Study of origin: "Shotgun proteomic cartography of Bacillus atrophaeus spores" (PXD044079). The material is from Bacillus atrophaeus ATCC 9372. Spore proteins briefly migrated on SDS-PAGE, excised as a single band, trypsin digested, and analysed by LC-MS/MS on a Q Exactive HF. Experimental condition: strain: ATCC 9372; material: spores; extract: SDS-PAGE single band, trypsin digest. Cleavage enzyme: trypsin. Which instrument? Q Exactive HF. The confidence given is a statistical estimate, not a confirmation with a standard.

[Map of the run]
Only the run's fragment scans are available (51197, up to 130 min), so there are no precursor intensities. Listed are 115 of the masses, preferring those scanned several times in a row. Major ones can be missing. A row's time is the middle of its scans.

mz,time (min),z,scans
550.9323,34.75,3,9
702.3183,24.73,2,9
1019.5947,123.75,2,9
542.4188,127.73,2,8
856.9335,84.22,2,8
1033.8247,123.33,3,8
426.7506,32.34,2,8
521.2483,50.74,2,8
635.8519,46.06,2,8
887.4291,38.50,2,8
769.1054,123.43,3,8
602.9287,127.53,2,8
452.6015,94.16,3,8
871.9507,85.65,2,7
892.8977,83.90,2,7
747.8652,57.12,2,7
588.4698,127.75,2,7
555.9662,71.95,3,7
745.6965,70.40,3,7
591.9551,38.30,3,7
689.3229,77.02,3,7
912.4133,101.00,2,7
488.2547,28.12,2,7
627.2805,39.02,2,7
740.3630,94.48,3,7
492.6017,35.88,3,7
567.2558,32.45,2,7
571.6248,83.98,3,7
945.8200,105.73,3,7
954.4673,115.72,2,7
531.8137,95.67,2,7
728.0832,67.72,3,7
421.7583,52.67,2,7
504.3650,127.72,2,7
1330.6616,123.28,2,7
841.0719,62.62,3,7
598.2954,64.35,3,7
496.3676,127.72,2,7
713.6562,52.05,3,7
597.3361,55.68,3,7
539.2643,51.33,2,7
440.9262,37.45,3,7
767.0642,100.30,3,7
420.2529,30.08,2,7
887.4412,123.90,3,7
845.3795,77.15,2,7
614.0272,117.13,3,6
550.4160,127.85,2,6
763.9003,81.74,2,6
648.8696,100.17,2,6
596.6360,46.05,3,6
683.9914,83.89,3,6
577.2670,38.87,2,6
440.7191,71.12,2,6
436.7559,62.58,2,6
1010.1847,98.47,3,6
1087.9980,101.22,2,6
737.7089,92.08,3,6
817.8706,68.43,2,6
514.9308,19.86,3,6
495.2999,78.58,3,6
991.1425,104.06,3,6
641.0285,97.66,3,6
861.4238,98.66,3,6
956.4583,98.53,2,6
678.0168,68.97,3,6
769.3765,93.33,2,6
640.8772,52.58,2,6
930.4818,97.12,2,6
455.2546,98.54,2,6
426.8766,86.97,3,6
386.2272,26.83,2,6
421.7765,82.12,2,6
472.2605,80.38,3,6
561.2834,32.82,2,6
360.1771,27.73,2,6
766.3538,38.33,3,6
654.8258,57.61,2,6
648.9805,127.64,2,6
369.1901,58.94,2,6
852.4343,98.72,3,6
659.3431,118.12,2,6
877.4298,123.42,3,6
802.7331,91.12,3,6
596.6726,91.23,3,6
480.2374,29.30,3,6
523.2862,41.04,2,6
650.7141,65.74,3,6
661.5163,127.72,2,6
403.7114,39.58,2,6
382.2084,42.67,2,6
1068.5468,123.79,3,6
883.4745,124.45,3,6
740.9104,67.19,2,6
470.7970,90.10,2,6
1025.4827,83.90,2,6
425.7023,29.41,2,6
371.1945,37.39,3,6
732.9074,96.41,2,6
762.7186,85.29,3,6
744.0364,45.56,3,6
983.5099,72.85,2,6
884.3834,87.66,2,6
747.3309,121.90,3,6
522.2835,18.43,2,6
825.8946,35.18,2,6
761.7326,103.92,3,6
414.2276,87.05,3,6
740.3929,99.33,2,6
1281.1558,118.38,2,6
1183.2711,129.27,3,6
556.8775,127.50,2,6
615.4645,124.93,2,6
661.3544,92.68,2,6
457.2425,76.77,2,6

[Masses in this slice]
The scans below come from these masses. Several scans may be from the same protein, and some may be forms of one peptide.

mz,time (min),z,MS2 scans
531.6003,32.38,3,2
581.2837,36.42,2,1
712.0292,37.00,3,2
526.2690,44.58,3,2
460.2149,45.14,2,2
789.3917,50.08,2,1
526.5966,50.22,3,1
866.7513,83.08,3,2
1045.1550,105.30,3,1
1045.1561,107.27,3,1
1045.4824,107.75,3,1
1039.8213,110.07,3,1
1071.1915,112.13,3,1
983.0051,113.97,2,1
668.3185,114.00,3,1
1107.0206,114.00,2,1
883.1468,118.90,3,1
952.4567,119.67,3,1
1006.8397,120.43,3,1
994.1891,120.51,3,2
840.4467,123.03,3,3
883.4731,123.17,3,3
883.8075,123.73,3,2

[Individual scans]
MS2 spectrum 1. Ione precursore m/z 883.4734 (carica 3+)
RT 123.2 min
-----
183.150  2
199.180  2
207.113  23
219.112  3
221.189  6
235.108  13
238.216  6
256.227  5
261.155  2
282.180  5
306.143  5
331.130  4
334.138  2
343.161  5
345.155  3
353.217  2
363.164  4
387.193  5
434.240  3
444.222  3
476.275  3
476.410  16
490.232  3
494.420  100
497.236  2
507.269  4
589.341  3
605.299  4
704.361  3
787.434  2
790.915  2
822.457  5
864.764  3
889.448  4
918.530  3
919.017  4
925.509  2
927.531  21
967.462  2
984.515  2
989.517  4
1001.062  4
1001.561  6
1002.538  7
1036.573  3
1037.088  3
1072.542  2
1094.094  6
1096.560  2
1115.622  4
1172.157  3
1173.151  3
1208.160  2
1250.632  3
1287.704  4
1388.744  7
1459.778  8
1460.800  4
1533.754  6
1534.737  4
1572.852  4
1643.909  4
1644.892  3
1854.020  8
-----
Assignments:
- 476.275: y4
- 589.341: y5
- 1287.704: y11
- 1388.744: y12
- 1459.778: y13
- 1572.852: y14
- 1643.909: y15
- 822.457: y15 2+
- 1854.020: y17
- 927.531: y17 2+
- 1001.062: y18 2+
- 1036.573: y19 2+
- 1094.094: y20 2+
- 1172.157: y22 2+
- 235.108: b2
- 306.143: b3
- 363.164: b4
- 918.530: y17-H2O 2+
- 919.017: y17-NH3 2+
- 345.155: b4-H2O
- 444.222: b5-H2O
- 207.113: a2
- 282.180: internal PIA
- 334.138: internal DAF
- 343.161: internal AGVD
- 1001.561: y18 2+ isotope
Top candidate: SFAGVDAFPIALATNDVEKIIETVK - 90%
From: NADP-dependent malic enzyme (Conversion of malate into pyruvate) (BATR1942_12395, A0ABN3ZC88)

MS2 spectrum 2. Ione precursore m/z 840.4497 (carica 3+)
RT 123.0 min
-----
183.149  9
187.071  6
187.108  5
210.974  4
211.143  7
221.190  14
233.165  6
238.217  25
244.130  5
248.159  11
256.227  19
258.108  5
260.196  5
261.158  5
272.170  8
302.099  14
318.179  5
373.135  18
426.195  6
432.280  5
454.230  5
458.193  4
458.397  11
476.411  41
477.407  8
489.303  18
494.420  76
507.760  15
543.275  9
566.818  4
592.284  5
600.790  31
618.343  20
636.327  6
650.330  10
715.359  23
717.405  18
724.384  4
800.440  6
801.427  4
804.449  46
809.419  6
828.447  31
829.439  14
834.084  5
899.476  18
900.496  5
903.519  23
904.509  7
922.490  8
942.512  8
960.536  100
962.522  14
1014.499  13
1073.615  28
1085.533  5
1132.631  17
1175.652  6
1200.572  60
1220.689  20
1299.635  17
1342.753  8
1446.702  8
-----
Assignments:
- 248.159: y2
- 432.280: y4
- 489.303: y5
- 618.343: y6
- 717.405: y7
- 804.449: y8
- 903.519: y9
- 960.536: y10
- 1073.615: y11
- 1220.689: y12
- 715.359: b7
- 828.447: b8
- 899.476: b9
- 1014.499: b10
- 507.760: b10 2+
- 1085.533: b11
- 543.275: b11 2+
- 1200.572: b12
- 600.790: b12 2+
- 1299.635: b13
- 650.330: b13 2+
- 1446.702: b14
- 942.512: y10-H2O
- 592.284: b12-NH3 2+
- 187.071: internal AD
- 187.108: internal VS
- 233.165: internal FI-CO
- 244.130: internal KD
- 258.108: internal ADA
- 261.158: internal FI
- 302.099: internal DAD
- 318.179: internal FIG
- 373.135: internal ADAD
Top candidate: DGSLKDVIADADVFIGVSVEGALTK - 99%
From: NADP-dependent malic enzyme (Conversion of malate into pyruvate) (BATR1942_12395, A0ABN3ZC88)

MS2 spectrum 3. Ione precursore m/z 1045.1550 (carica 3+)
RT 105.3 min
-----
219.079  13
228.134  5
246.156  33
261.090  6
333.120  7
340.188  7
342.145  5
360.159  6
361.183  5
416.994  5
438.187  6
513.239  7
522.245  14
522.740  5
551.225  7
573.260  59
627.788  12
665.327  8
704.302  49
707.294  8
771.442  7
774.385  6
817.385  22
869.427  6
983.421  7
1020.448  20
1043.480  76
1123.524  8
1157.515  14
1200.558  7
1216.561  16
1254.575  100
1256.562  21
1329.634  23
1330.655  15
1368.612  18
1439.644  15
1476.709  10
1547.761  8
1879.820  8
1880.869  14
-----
Assignments:
- 246.156: y2
- 361.183: y3
- 573.260: y5
- 704.302: y6
- 817.385: y7
- 1043.480: y9
- 522.245: y9 2+
- 1157.515: y10
- 1254.575: y11
- 627.788: y11 2+
- 1368.612: y12
- 1439.644: y13
- 261.090: b2
- 360.159: b3
- 1020.448: b9
- 1216.561: b11
- 1329.634: b12
- 665.327: b12 2+
- 1476.709: b13
- 1547.761: b14
- 774.385: b14 2+
- 513.239: y9-H2O 2+
- 342.145: b3-H2O
- 219.079: internal SM
- 228.134: internal VQ
- 333.120: internal M(ox)AN
- 340.188: internal PEI
Top candidate: EMVQSMAKDPVIFAM(ox)ANPNPEIMPDDAR - 99%
From: NADP-dependent malic enzyme (Conversion of malate into pyruvate) (BATR1942_12395, A0ABN3ZC88)

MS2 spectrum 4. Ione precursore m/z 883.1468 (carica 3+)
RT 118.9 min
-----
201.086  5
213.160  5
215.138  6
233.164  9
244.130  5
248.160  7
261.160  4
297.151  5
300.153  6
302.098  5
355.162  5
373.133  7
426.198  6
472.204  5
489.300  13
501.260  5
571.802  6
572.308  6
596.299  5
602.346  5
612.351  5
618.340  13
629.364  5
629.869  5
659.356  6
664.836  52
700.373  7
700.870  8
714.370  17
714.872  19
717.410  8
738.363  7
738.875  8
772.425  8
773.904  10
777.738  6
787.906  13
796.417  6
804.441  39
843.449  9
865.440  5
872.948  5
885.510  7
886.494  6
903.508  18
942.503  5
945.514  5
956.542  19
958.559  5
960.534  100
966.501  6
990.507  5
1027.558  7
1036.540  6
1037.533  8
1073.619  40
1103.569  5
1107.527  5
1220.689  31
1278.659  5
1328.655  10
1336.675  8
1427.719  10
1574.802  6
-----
Compared with scan 2, the neutral mass is about 128.09 Da heavier. Shared peaks include scan 2's y5, y6, y7, y8, y9, y10, y11 and y12. Moved by the same mass, divided by the ion's charge: scan 2's b7 to 843.449 (b8 here), b8 to 956.542 (b9 here), b9 to 1027.558 (b10 here), b10 2+ to 571.802 (b11 2+ here), b12 to 1328.655 (b13 here).
Assignments:
- 248.160: y2
- 489.300: y5
- 618.340: y6
- 717.410: y7
- 804.441: y8
- 903.508: y9
- 960.534: y10
- 1073.619: y11
- 1220.689: y12
- 244.130: b2
- 501.260: b5
- 629.364: b6
- 843.449: b8
- 956.542: b9
- 1027.558: b10
- 571.802: b11 2+
- 1328.655: b13
- 664.836: b13 2+
- 1427.719: b14
- 714.370: b14 2+
- 1574.802: b15
- 787.906: b15 2+
- 872.948: b17 2+
- 700.373: y7-NH3
- 885.510: y9-H2O
- 886.494: y9-NH3
- 942.503: y10-H2O
- 602.346: y12-NH3 2+
- 213.160: internal VI
- 215.138: internal LT
- 233.164: internal FI-CO
- 261.160: internal FI
- 300.153: internal IAD
- 302.098: internal DAD
- 373.133: internal ADAD
- 572.308: b11 2+ isotope
- 714.872: b14 2+ isotope
Top candidate: KDGSLKDVIADADVFIGVSVEGALTK - 99%
From: NADP-dependent malic enzyme (Conversion of malate into pyruvate) (BATR1942_12395, A0ABN3ZC88)

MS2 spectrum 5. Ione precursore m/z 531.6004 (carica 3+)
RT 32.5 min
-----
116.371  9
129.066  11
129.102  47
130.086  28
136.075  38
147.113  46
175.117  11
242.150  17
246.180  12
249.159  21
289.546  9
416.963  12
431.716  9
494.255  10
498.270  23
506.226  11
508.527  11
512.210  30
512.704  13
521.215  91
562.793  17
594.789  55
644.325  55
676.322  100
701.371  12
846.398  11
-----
Assignments:
- 147.113: y1
- 246.180: y2
- 846.398: y8
- 594.789: y11 2+
- 676.322: y12 2+
- 129.066: b2
- 242.150: b3
- 129.102: y1-H2O
- 130.086: y1-NH3
- 562.793: y11-CH4SO 2+
- 644.325: y12-CH4SO 2+
- 136.075: Imm-Y
Top candidate: GAIYEGRPNGM(ox)NAVK - 90%
From: NADP-dependent malic enzyme (Conversion of malate into pyruvate) (BATR1942_12395, A0ABN3ZC88)

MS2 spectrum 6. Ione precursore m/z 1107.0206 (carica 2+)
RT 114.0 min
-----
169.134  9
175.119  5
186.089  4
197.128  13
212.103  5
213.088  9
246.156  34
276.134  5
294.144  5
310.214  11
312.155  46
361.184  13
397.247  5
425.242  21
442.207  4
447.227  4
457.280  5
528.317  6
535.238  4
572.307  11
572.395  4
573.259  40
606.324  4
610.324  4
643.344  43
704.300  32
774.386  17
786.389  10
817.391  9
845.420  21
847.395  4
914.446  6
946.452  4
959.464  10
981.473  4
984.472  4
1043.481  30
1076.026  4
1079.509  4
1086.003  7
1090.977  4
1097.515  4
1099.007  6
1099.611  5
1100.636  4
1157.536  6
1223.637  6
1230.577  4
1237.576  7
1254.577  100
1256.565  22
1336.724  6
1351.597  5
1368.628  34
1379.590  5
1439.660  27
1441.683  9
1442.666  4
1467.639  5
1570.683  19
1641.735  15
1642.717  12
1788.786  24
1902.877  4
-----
Relative to scan 3, the neutral mass is about 920.42 Da lighter. Recurring here: scan 3's y5, y6, y7, y9, y10, y11, y12 and y13.
Assignments:
- 175.119: y1
- 246.156: y2
- 361.184: y3
- 573.259: y5
- 704.300: y6
- 817.391: y7
- 1043.481: y9
- 1157.536: y10
- 1254.577: y11
- 1368.628: y12
- 1439.660: y13
- 1570.683: y14
- 1641.735: y15
- 1788.786: y16
- 213.088: b2
- 312.155: b3
- 425.242: b4
- 572.307: b5
- 643.344: b6
- 774.386: b7
- 845.420: b8
- 959.464: b9
- 1351.597: y12-NH3
- 294.144: b3-H2O
- 397.247: a4
- 169.134: internal PV-CO
- 186.089: internal AN
- 197.128: internal PV
- 212.103: internal NP
- 310.214: internal PVI
- 457.280: internal PVIF
- 528.317: internal PVIFA
Top candidate: DPVIFAMANPNPEIMPDDAR - 99%
From: NADP-dependent malic enzyme (Conversion of malate into pyruvate) (BATR1942_12395, A0ABN3ZC88)

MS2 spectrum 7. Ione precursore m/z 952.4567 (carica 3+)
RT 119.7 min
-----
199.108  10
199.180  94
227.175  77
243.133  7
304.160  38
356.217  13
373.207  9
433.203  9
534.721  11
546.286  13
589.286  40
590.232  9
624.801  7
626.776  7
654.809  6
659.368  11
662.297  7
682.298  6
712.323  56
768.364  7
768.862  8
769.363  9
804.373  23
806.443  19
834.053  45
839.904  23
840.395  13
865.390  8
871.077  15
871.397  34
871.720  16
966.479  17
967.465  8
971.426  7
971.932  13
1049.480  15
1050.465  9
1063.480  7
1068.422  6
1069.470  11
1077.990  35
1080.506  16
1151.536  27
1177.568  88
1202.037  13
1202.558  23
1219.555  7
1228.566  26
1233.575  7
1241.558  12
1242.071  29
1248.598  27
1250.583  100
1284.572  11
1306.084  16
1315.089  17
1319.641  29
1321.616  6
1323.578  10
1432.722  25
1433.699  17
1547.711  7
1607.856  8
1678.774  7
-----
Assignments:
- 304.160: y2
- 433.203: y3
- 546.286: y4
- 659.368: y5
- 806.443: y6
- 966.479: y7
- 1080.506: y8
- 1177.568: y9
- 589.286: y9 2+
- 1248.598: y10
- 624.801: y10 2+
- 1319.641: y11
- 1432.722: y12
- 971.426: y16 2+
- 1049.480: y18 2+
- 1077.990: y19 2+
- 1151.536: y20 2+
- 1202.037: y21 2+
- 1250.583: y22 2+
- 834.053: y22 3+
- 1315.089: y23 2+
- 227.175: b2
- 356.217: b3
- 1678.774: b16
- 1063.480: y8-NH3
- 1069.470: y19-NH3 2+
- 1241.558: y22-H2O 2+
- 1242.071: y22-NH3 2+
- 1306.084: y23-H2O 2+
- 199.180: a2
- 199.108: internal PT
- 243.133: internal LE
- 971.932: y16 2+ isotope
Top candidate: LLEPTFGGVNLEDIAAPNC(cam)FIIEER and a calcium ion in place of two protons (+37.947 Da), position not fixed by the fragments - 90%
From: NADP-dependent malic enzyme (Conversion of malate into pyruvate) (BATR1942_12395, A0ABN3ZC88)

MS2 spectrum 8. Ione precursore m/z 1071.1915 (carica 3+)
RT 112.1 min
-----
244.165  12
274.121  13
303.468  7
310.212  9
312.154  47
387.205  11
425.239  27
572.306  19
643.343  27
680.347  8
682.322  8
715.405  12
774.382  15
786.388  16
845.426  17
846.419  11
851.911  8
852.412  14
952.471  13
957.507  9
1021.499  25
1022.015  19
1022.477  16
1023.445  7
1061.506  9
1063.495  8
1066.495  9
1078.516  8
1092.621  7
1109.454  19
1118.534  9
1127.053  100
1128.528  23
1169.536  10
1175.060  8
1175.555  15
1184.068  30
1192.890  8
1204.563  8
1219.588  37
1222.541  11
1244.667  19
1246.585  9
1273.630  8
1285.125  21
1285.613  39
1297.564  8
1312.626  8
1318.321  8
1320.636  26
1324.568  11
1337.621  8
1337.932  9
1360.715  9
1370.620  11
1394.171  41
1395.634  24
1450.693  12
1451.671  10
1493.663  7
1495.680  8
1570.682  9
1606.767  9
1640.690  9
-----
Relative to scan 6, this peptide measures about 998.53 Da heavier. Shared peaks include that scan's b3, b4, b5, b6, b7 and b8. Moved by the same mass: scan 6's y2 to 1244.667 (y13 here).
Assignments:
- 1244.667: y13
- 680.347: y14 2+
- 786.388: y16 2+
- 851.911: y17 2+
- 1021.499: y20 2+
- 1078.516: y21 2+
- 1127.053: y22 2+
- 1184.068: y23 2+
- 1219.588: y24 2+
- 1320.636: y26 2+
- 1394.171: y27 2+
- 1450.693: y28 2+
- 312.154: b3
- 425.239: b4
- 572.306: b5
- 643.343: b6
- 774.382: b7
- 845.426: b8
- 1118.534: y22-NH3 2+
- 1175.060: y23-H2O 2+
- 1175.555: y23-NH3 2+
- 274.121: internal AMA
- 310.212: internal PVI
- 682.322: internal PNPEIM
- 852.412: y17 2+ isotope
Top candidate: DPVIFAMANPNPEIMPDDAREAGASVIGTGR - 90%
From: NADP-dependent malic enzyme (Conversion of malate into pyruvate) (BATR1942_12395, A0ABN3ZC88)

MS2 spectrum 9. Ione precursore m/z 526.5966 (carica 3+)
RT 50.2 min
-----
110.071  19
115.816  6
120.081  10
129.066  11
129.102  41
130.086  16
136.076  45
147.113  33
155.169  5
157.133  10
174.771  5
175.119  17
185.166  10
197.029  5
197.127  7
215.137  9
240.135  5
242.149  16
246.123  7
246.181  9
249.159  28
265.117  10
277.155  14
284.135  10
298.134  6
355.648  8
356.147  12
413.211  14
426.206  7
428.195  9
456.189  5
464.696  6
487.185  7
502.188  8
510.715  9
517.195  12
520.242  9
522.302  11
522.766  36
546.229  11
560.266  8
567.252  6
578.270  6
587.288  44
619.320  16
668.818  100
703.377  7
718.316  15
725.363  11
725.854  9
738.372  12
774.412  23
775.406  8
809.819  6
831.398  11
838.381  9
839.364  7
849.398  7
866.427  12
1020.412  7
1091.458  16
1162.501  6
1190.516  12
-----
Against scan 5, the neutral mass is about 15.01 Da lighter. Shared peaks include scan 5's b2, b3, y1 and y2. Shifted by that mass, divided by the ion's charge: scan 5's y8 to 831.398, y11 2+ to 587.288, y12 2+ to 668.818.
Assignments:
- 147.113: y1
- 246.181: y2
- 619.320: y6
- 831.398: y8
- 522.766: y10 2+
- 587.288: y11 2+
- 668.818: y12 2+
- 725.363: y13 2+
- 129.066: b2
- 242.149: b3
- 129.102: y1-H2O
- 130.086: y1-NH3
- 426.206: internal GRPN(deam)
- 136.076: Imm-Y
Top candidate: GAIYEGRPN(deam)GMNAVK - 95%
From: NADP-dependent malic enzyme (Conversion of malate into pyruvate) (BATR1942_12395, A0ABN3ZC88)

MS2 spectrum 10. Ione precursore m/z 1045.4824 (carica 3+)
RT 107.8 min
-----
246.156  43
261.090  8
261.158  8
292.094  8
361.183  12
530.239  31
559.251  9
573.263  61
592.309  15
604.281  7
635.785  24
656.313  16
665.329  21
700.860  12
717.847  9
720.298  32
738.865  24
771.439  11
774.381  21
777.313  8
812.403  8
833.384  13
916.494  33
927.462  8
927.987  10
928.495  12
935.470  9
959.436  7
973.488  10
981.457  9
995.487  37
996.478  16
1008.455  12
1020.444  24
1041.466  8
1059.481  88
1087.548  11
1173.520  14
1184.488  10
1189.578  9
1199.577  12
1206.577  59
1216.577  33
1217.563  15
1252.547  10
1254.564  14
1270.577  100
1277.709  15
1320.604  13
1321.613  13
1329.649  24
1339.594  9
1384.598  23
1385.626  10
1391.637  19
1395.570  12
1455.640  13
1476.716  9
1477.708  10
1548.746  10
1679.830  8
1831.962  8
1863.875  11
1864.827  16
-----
Assignments:
- 246.156: y2
- 361.183: y3
- 573.263: y5
- 720.298: y6
- 833.384: y7
- 1059.481: y9
- 530.239: y9 2+
- 1173.520: y10
- 1270.577: y11
- 635.785: y11 2+
- 1384.598: y12
- 1455.640: y13
- 959.436: y17 2+
- 261.090: b2
- 777.313: b7
- 1020.444: b9
- 559.251: b10 2+
- 1216.577: b11
- 1329.649: b12
- 665.329: b12 2+
- 1476.716: b13
- 738.865: b13 2+
- 774.381: b14 2+
- 1863.875: b17
- 1041.466: y9-H2O
- 1206.577: y11-CH4SO
- 1252.547: y11-H2O
- 656.313: b12-H2O 2+
- 1320.604: b24-H2O 2+
- 261.158: internal IF
- 1477.708: b13 isotope
Top candidate: EMVQSMAKDPVIFAMANPNPEIM(ox)PDDAR as its M+1 isotope - 75%
From: NADP-dependent malic enzyme (Conversion of malate into pyruvate) (BATR1942_12395, A0ABN3ZC88), if the peptide is right

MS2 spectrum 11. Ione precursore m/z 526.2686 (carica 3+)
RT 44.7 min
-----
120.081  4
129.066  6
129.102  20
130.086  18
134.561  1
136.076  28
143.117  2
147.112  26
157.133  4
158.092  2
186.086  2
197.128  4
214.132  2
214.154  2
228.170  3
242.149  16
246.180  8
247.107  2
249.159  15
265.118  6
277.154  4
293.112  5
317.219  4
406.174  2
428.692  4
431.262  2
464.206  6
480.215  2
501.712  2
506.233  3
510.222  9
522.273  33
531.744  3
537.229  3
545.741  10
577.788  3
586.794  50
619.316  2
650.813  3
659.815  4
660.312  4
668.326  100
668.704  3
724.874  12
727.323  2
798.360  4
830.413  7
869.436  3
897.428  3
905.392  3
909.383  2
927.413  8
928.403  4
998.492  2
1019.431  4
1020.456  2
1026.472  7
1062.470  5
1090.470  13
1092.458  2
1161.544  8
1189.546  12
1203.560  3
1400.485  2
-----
Against scan 9, this peptide measures about 0.98 Da lighter. Shared peaks include that scan's b2, b3, y1, y2 and y6. Shifted by that mass, divided by the ion's charge: that scan's y8 to 830.413, y10 2+ to 522.273, y11 2+ to 586.794, y12 2+ to 668.326, y13 2+ to 724.874.
Assignments:
- 147.112: y1
- 246.180: y2
- 317.219: y3
- 431.262: y4
- 619.316: y6
- 830.413: y8
- 522.273: y10 2+
- 586.794: y11 2+
- 668.326: y12 2+
- 724.874: y13 2+
- 129.066: b2
- 242.149: b3
- 129.102: y1-H2O
- 130.086: y1-NH3
- 228.170: y2-H2O
- 577.788: y11-H2O 2+
- 659.815: y12-NH3 2+
- 214.154: a3
- 158.092: internal NA-CO
- 186.086: internal NA
- 249.159: internal IY-CO
- 265.118: internal YE-CO
- 277.154: internal IY
- 293.112: internal YE
- 506.233: internal YEGR
- 136.076: Imm-Y
- 660.312: y12-NH3 2+ isotope
Top candidate: GAIYEGRPNGMNAVK - 99%
From: NADP-dependent malic enzyme (Conversion of malate into pyruvate) (BATR1942_12395, A0ABN3ZC88)

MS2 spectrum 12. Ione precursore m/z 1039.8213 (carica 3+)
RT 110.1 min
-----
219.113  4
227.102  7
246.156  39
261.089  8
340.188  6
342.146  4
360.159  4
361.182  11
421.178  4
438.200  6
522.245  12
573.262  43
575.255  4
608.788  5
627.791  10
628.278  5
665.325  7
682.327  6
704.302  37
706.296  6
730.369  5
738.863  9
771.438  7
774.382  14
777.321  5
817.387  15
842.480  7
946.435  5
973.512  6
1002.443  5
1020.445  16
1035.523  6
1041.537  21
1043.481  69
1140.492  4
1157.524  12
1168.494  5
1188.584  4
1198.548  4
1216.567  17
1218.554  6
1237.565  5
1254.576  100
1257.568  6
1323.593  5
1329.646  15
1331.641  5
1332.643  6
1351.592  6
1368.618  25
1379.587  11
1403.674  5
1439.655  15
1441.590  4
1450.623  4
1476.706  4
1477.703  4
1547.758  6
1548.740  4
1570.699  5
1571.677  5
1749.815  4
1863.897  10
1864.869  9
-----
Compared with scan 3, the neutral mass is about 16.00 Da lighter. The peaks in common include that scan's y7, y9, y9 2+, y10, y11, y11 2+, y12 and y13.
Assignments:
- 246.156: y2
- 361.182: y3
- 573.262: y5
- 704.302: y6
- 817.387: y7
- 946.435: y8
- 1043.481: y9
- 522.245: y9 2+
- 1157.524: y10
- 1254.576: y11
- 627.791: y11 2+
- 1368.618: y12
- 1439.655: y13
- 1570.699: y14
- 261.089: b2
- 360.159: b3
- 706.296: b6
- 777.321: b7
- 1020.445: b9
- 1216.567: b11
- 608.788: b11 2+
- 1329.646: b12
- 665.325: b12 2+
- 738.863: b13 2+
- 1547.758: b14
- 774.382: b14 2+
- 1140.492: y10-NH3
- 1351.592: y12-NH3
- 342.146: b3-H2O
- 1002.443: b9-H2O
- 1198.548: b11-H2O
- 219.113: internal FA
- 227.102: internal PE
- 340.188: internal PEI
- 438.200: internal PNPE
- 682.327: internal PNPEIM
Top candidate: EMVQSMAKDPVIFAMANPNPEIMPDDAR - 99%
From: NADP-dependent malic enzyme (Conversion of malate into pyruvate) (BATR1942_12395, A0ABN3ZC88)

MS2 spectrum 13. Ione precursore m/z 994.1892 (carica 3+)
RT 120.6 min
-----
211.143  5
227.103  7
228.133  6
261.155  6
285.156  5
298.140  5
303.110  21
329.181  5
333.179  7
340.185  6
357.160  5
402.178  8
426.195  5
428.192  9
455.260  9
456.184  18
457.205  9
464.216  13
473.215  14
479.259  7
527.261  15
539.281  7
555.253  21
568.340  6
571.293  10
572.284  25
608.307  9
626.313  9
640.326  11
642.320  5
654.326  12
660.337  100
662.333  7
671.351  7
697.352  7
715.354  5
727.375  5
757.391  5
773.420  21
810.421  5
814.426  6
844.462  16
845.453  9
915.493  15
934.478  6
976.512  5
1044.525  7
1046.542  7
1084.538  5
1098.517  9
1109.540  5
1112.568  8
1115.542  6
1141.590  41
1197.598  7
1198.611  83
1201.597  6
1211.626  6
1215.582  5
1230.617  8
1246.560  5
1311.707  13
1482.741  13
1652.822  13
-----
Assignments:
- 333.179: y3
- 464.216: y4
- 660.337: y6
- 773.420: y7
- 844.462: y8
- 915.493: y9
- 1044.525: y10
- 1141.590: y11
- 571.293: y11 2+
- 1198.611: y12
- 1311.707: y13
- 1482.741: y15
- 303.110: b3
- 402.178: b4
- 473.215: b5
- 572.284: b6
- 671.351: b7
- 1215.582: b13
- 642.320: y6-H2O
- 456.184: b5-NH3
- 555.253: b6-NH3
- 654.326: b7-NH3
- 1098.517: b12-H2O
- 1197.598: b13-H2O
- 1652.822: b18-NH3
- 211.143: internal LP
- 227.103: internal PE
- 228.133: internal NI
- 285.156: internal LGN
- 298.140: internal PEA
- 329.181: internal GTAV
Top candidate: GNMVAVVTDGTAVLGLGNIGPEAALPVMEGK - 99%
From: NADP-dependent malic enzyme (Conversion of malate into pyruvate) (BATR1942_12395, A0ABN3ZC88)

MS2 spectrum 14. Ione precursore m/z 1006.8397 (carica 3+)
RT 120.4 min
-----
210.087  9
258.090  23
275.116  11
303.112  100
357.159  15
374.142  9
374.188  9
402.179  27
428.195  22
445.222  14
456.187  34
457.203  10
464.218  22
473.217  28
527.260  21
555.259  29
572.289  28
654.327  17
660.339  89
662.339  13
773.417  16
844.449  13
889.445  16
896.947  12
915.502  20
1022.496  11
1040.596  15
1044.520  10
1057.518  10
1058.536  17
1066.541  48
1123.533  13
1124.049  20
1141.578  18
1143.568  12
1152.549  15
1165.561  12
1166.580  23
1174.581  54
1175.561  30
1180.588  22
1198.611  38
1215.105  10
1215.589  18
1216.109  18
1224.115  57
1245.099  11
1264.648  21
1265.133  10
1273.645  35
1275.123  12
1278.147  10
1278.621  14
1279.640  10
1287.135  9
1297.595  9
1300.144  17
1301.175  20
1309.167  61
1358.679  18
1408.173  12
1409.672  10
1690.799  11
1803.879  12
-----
Assignments: nothing assigned
Top candidate: unidentified

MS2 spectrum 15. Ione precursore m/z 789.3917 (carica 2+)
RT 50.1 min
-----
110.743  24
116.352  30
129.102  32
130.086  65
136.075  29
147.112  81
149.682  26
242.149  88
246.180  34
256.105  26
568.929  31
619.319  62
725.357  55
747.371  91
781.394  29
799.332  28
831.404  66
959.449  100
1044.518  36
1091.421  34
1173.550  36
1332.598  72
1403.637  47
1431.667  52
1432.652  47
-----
Same neutral mass as scan 9, at another charge and at about the same time. Recurring here: that scan's b3, y1, y2, y6, y8 and y13 2+.
Assignments:
- 147.112: y1
- 246.180: y2
- 619.319: y6
- 831.404: y8
- 1044.518: y10
- 1173.550: y11
- 725.357: y13 2+
- 242.149: b3
- 747.371: b7
- 959.449: b9
- 1332.598: b13
- 1431.667: b14
- 129.102: y1-H2O
- 130.086: y1-NH3
- 136.075: Imm-Y
Top candidate: GAIYEGRPN(deam)GMNAVK - 99%
From: NADP-dependent malic enzyme (Conversion of malate into pyruvate) (BATR1942_12395, A0ABN3ZC88)

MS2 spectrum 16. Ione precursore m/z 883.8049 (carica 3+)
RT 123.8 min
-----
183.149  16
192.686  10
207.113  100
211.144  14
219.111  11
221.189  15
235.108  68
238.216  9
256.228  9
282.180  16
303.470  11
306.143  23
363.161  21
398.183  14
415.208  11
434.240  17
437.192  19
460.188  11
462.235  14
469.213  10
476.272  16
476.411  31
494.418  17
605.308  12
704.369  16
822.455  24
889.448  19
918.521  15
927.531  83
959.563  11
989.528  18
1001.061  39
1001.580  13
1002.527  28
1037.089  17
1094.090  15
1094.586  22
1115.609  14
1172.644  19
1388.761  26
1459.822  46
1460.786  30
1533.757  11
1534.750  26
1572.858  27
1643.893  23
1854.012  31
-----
Assignments: nothing assigned
Top candidate: unassigned

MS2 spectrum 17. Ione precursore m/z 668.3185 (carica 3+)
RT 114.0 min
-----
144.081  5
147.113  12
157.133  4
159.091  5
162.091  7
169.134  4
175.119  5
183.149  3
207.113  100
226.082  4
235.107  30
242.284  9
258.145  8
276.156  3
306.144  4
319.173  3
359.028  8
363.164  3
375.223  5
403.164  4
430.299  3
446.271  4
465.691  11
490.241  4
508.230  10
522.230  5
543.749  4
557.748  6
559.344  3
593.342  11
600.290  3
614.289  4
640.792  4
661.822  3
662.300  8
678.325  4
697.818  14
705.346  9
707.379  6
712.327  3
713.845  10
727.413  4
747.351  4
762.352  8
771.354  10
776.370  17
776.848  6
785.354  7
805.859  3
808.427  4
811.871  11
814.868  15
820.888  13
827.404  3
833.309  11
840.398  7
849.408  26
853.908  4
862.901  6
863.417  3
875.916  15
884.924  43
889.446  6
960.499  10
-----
Assignments: nothing assigned
Top candidate: unknown

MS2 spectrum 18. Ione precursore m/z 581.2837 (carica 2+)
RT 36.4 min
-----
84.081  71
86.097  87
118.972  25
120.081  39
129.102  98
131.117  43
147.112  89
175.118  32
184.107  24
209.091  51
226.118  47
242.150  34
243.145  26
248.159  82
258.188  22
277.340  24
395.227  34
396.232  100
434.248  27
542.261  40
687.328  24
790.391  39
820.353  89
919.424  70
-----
Assignments:
- 147.112: y1
- 542.261: y4
- 820.353: y6
- 919.424: y7
- 243.145: b2
- 129.102: y1-H2O
- 226.118: b2-NH3
- 84.081: Imm-K-NH3
Top candidate: NKVYDYTMK - 99%
From: NADP-dependent malic enzyme (Conversion of malate into pyruvate) (BATR1942_12395, A0ABN3ZC88)

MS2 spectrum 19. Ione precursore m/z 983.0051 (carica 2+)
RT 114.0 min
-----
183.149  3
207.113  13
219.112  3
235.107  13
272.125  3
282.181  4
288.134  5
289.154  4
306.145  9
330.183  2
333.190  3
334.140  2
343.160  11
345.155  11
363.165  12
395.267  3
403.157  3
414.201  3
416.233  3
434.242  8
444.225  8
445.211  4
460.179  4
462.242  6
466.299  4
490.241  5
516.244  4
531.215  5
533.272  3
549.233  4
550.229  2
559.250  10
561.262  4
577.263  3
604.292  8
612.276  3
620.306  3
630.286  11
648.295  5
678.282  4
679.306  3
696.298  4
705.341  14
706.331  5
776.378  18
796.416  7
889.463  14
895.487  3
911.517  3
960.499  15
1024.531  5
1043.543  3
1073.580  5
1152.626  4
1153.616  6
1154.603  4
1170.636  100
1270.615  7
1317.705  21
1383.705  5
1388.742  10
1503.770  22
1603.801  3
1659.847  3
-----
Relative to scan 1, this peptide measures about 683.40 Da lighter. The peaks in common include that scan's b2, b3 and b4. Shifted by that mass: that scan's y11 to 604.292 (y5 here), y12 to 705.341 (y6 here), y13 to 776.378 (y7 here), y14 to 889.463 (y8 here), y15 to 960.499 (y9 here).
Assignments:
- 604.292: y5
- 705.341: y6
- 776.378: y7
- 889.463: y8
- 960.499: y9
- 1073.580: y10
- 1170.636: y11
- 1317.705: y12
- 1388.742: y13
- 1503.770: y14
- 1659.847: y16
- 235.107: b2
- 306.145: b3
- 363.165: b4
- 577.263: b6
- 648.295: b7
- 1152.626: y11-H2O
- 1153.616: y11-NH3
- 288.134: b3-H2O
- 345.155: b4-H2O
- 444.225: b5-H2O
- 559.250: b6-H2O
- 630.286: b7-H2O
- 207.113: a2
- 620.306: a7
- 219.112: internal FA
- 272.125: internal GVD
- 282.181: internal PIA
- 334.140: internal DAF
- 343.160: internal AGVD
- 395.267: internal PIAL
- 466.299: internal PIALA
Top candidate: SFAGVDAFPIALATNDVEK - 99%
From: NADP-dependent malic enzyme (Conversion of malate into pyruvate) (BATR1942_12395, A0ABN3ZC88)

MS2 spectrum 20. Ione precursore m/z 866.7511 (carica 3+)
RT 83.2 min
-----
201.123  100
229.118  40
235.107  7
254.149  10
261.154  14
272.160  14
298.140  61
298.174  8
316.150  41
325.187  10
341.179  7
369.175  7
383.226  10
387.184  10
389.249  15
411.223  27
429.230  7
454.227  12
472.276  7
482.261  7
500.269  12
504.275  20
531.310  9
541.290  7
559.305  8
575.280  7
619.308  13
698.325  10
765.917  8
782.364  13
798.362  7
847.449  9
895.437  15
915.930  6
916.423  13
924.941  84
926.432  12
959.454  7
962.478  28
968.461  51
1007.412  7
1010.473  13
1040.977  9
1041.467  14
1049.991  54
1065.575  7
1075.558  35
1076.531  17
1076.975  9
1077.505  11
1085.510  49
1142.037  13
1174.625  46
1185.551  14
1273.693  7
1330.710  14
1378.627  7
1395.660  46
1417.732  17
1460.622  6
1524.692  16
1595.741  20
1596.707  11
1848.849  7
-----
Assignments:
- 261.154: y2
- 389.249: y3
- 504.275: y4
- 619.308: y5
- 782.364: y6
- 895.437: y7
- 1010.473: y8
- 1395.660: y11
- 698.325: y11 2+
- 1524.692: y12
- 1595.741: y13
- 798.362: y13 2+
- 1848.849: y16
- 924.941: y16 2+
- 968.461: y17 2+
- 1049.991: y18 2+
- 1085.510: y19 2+
- 1142.037: y20 2+
- 1185.551: y21 2+
- 229.118: b2
- 316.150: b3
- 429.230: b4
- 500.269: b5
- 1378.627: y11-NH3
- 915.930: y16-H2O 2+
- 916.423: y16-NH3 2+
- 959.454: y17-H2O 2+
- 1040.977: y18-H2O 2+
- 1041.467: y18-NH3 2+
- 1076.975: y19-NH3 2+
- 298.140: b3-H2O
- 411.223: b4-H2O
- 482.261: b5-H2O
- 201.123: a2
- 472.276: a5
- 235.107: internal AY
- 254.149: internal PGV
- 272.160: internal SLA
- 325.187: internal PGVA
- 341.179: internal SPGV
- 454.227: internal PGVAE
Top candidate: DLSLAYSPGVAEPC(cam)KDIYDDKNK - 99%
From: NADP-dependent malic enzyme (Conversion of malate into pyruvate) (BATR1942_12395, A0ABN3ZC88)

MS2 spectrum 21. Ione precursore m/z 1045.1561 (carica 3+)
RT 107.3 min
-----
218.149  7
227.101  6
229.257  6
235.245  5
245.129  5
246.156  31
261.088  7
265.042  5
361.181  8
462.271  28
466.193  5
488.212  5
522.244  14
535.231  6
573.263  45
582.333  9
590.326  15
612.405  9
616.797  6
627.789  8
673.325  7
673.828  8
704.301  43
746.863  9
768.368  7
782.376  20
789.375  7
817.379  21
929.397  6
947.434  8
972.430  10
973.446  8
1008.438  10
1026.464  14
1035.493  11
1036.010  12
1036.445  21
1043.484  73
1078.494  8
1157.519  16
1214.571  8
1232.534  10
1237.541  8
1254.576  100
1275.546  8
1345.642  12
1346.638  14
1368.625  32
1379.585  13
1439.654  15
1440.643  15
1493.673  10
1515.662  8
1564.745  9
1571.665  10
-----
The same precursor as scan 3, but 2 min later. A modification may sit on another residue here, which would move the fragments between the two sites. Shared peaks include scan 3's y7, y9, y9 2+, y10, y11, y11 2+, y12 and y13.
Assignments:
- 246.156: y2
- 361.181: y3
- 573.263: y5
- 704.301: y6
- 817.379: y7
- 1043.484: y9
- 522.244: y9 2+
- 1157.519: y10
- 1254.576: y11
- 627.789: y11 2+
- 1368.625: y12
- 1439.654: y13
- 261.088: b2
- 488.212: b4
- 1036.445: b9
- 1345.642: b12
- 673.325: b12 2+
- 746.863: b13 2+
- 782.376: b14 2+
- 929.397: y8-NH3
- 1026.464: y9-NH3
- 1237.541: y11-NH3
- 1493.673: y27-H2O 2+
- 1214.571: b11-H2O
- 227.101: internal PE
- 245.129: internal IM
- 673.828: b12 2+ isotope
- 1346.638: b12 isotope
Top candidate: EMVQSM(ox)AKDPVIFAMANPNPEIMPDDAR - 98%
From: NADP-dependent malic enzyme (Conversion of malate into pyruvate) (BATR1942_12395, A0ABN3ZC88)

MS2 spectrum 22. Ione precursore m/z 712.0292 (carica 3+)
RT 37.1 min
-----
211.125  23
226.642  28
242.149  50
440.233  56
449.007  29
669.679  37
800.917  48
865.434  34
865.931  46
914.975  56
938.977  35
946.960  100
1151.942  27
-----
Relative to scan 5, this peptide measures about 541.29 Da heavier. Recurring here: that scan's b3. Moved by the same mass, divided by the ion's charge: scan 5's y11 2+ to 865.434 (y16 2+ here), y12 2+ to 946.960 (y17 2+ here).
Assignments:
- 800.917: y15 2+
- 865.434: y16 2+
- 946.960: y17 2+
- 242.149: b3
- 914.975: y17-CH4SO 2+
- 865.931: y16 2+ isotope
Top candidate: GAIYEGRPNGM(ox)NAVKNEVAK - 60%
From: NADP-dependent malic enzyme (Conversion of malate into pyruvate) (BATR1942_12395, A0ABN3ZC88), if the peptide is right

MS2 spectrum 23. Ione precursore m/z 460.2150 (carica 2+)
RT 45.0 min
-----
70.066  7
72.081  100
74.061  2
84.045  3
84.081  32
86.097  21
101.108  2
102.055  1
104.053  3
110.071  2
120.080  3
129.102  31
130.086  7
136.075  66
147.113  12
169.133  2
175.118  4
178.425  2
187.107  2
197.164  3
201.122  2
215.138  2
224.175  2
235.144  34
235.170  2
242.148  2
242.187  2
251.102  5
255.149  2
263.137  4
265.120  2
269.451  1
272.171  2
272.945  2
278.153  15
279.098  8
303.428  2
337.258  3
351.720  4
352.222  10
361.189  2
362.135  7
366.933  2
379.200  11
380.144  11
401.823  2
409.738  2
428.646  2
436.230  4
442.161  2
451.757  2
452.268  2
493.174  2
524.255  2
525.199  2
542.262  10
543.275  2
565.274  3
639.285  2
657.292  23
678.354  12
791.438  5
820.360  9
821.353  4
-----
Relative to scan 18, this peptide measures about 242.14 Da lighter. Recurring here: scan 18's y1, y4 and y6.
Assignments:
- 147.113: y1
- 278.153: y2
- 379.200: y3
- 542.262: y4
- 657.292: y5
- 820.360: y6
- 263.137: b2
- 129.102: y1-H2O
- 130.086: y1-NH3
- 361.189: y3-H2O
- 524.255: y4-H2O
- 639.285: y5-H2O
- 235.144: a2
- 251.102: internal YD-CO
- 265.120: internal YT
- 279.098: internal YD
- 362.135: internal DYT-H2O
- 380.144: internal DYT
- 442.161: internal YDY
- 72.081: Imm-V
- 74.061: Imm-T
- 84.081: Imm-K-NH3
- 101.108: Imm-K
- 104.053: Imm-M
- 136.075: Imm-Y
Top candidate: VYDYTMK - 99%
From: NADP-dependent malic enzyme (Conversion of malate into pyruvate) (BATR1942_12395, A0ABN3ZC88)

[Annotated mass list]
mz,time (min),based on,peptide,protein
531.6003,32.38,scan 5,GAIYEGRPNGM(ox)NAVK,NADP-dependent malic enzyme (Conversion of malate into pyruvate) (A0ABN3ZC88)
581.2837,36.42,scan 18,NKVYDYTMK,NADP-dependent malic enzyme (Conversion of malate into pyruvate) (A0ABN3ZC88)
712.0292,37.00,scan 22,GAIYEGRPNGM(ox)NAVKNEVAK (uncertain),"NADP-dependent malic enzyme (Conversion of malate into pyruvate) (A0ABN3ZC88), if the peptide is right"
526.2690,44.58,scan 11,GAIYEGRPNGMNAVK,NADP-dependent malic enzyme (Conversion of malate into pyruvate) (A0ABN3ZC88)
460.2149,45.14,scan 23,VYDYTMK,NADP-dependent malic enzyme (Conversion of malate into pyruvate) (A0ABN3ZC88)
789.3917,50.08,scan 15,GAIYEGRPN(deam)GMNAVK,NADP-dependent malic enzyme (Conversion of malate into pyruvate) (A0ABN3ZC88)
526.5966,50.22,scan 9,GAIYEGRPN(deam)GMNAVK,NADP-dependent malic enzyme (Conversion of malate into pyruvate) (A0ABN3ZC88)
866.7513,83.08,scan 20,DLSLAYSPGVAEPC(cam)KDIYDDKNK,NADP-dependent malic enzyme (Conversion of malate into pyruvate) (A0ABN3ZC88)
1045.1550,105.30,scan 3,EMVQSMAKDPVIFAM(ox)ANPNPEIMPDDAR,NADP-dependent malic enzyme (Conversion of malate into pyruvate) (A0ABN3ZC88)
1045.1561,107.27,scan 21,EMVQSM(ox)AKDPVIFAMANPNPEIMPDDAR,NADP-dependent malic enzyme (Conversion of malate into pyruvate) (A0ABN3ZC88)
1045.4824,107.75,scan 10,EMVQSMAKDPVIFAMANPNPEIM(ox)PDDAR as its M+1 isotope (uncertain),"NADP-dependent malic enzyme (Conversion of malate into pyruvate) (A0ABN3ZC88), if the peptide is right"
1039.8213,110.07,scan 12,EMVQSMAKDPVIFAMANPNPEIMPDDAR,NADP-dependent malic enzyme (Conversion of malate into pyruvate) (A0ABN3ZC88)
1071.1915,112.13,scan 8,DPVIFAMANPNPEIMPDDAREAGASVIGTGR,NADP-dependent malic enzyme (Conversion of malate into pyruvate) (A0ABN3ZC88)
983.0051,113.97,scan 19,SFAGVDAFPIALATNDVEK,NADP-dependent malic enzyme (Conversion of malate into pyruvate) (A0ABN3ZC88)
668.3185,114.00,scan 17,unknown,-
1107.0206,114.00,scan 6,DPVIFAMANPNPEIMPDDAR,NADP-dependent malic enzyme (Conversion of malate into pyruvate) (A0ABN3ZC88)
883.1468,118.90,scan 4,KDGSLKDVIADADVFIGVSVEGALTK,NADP-dependent malic enzyme (Conversion of malate into pyruvate) (A0ABN3ZC88)
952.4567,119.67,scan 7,LLEPTFGGVNLEDIAAPNC(cam)FIIEER with a calcium ion in place of two protons (+37.947 Da) (unlocalised),NADP-dependent malic enzyme (Conversion of malate into pyruvate) (A0ABN3ZC88)
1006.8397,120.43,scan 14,unknown,-
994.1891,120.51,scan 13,GNMVAVVTDGTAVLGLGNIGPEAALPVMEGK,NADP-dependent malic enzyme (Conversion of malate into pyruvate) (A0ABN3ZC88)
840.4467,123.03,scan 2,DGSLKDVIADADVFIGVSVEGALTK,NADP-dependent malic enzyme (Conversion of malate into pyruvate) (A0ABN3ZC88)
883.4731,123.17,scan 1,SFAGVDAFPIALATNDVEKIIETVK,NADP-dependent malic enzyme (Conversion of malate into pyruvate) (A0ABN3ZC88)
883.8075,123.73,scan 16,unknown,-

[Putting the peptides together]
- Scans 1, 2, 3, 4, 5, 6, 7, 8, 9, 11, 12, 13, 15, 18, 19, 20, 21 and 23: 13 peptides of NADP-dependent malic enzyme (Conversion of malate into pyruvate) (BATR1942_12395, A0ABN3ZC88). These scans cover residues 31-91, 97-146, 218-232 and 244-308 of its 410 residues. Scans 10 and 22 may belong here too.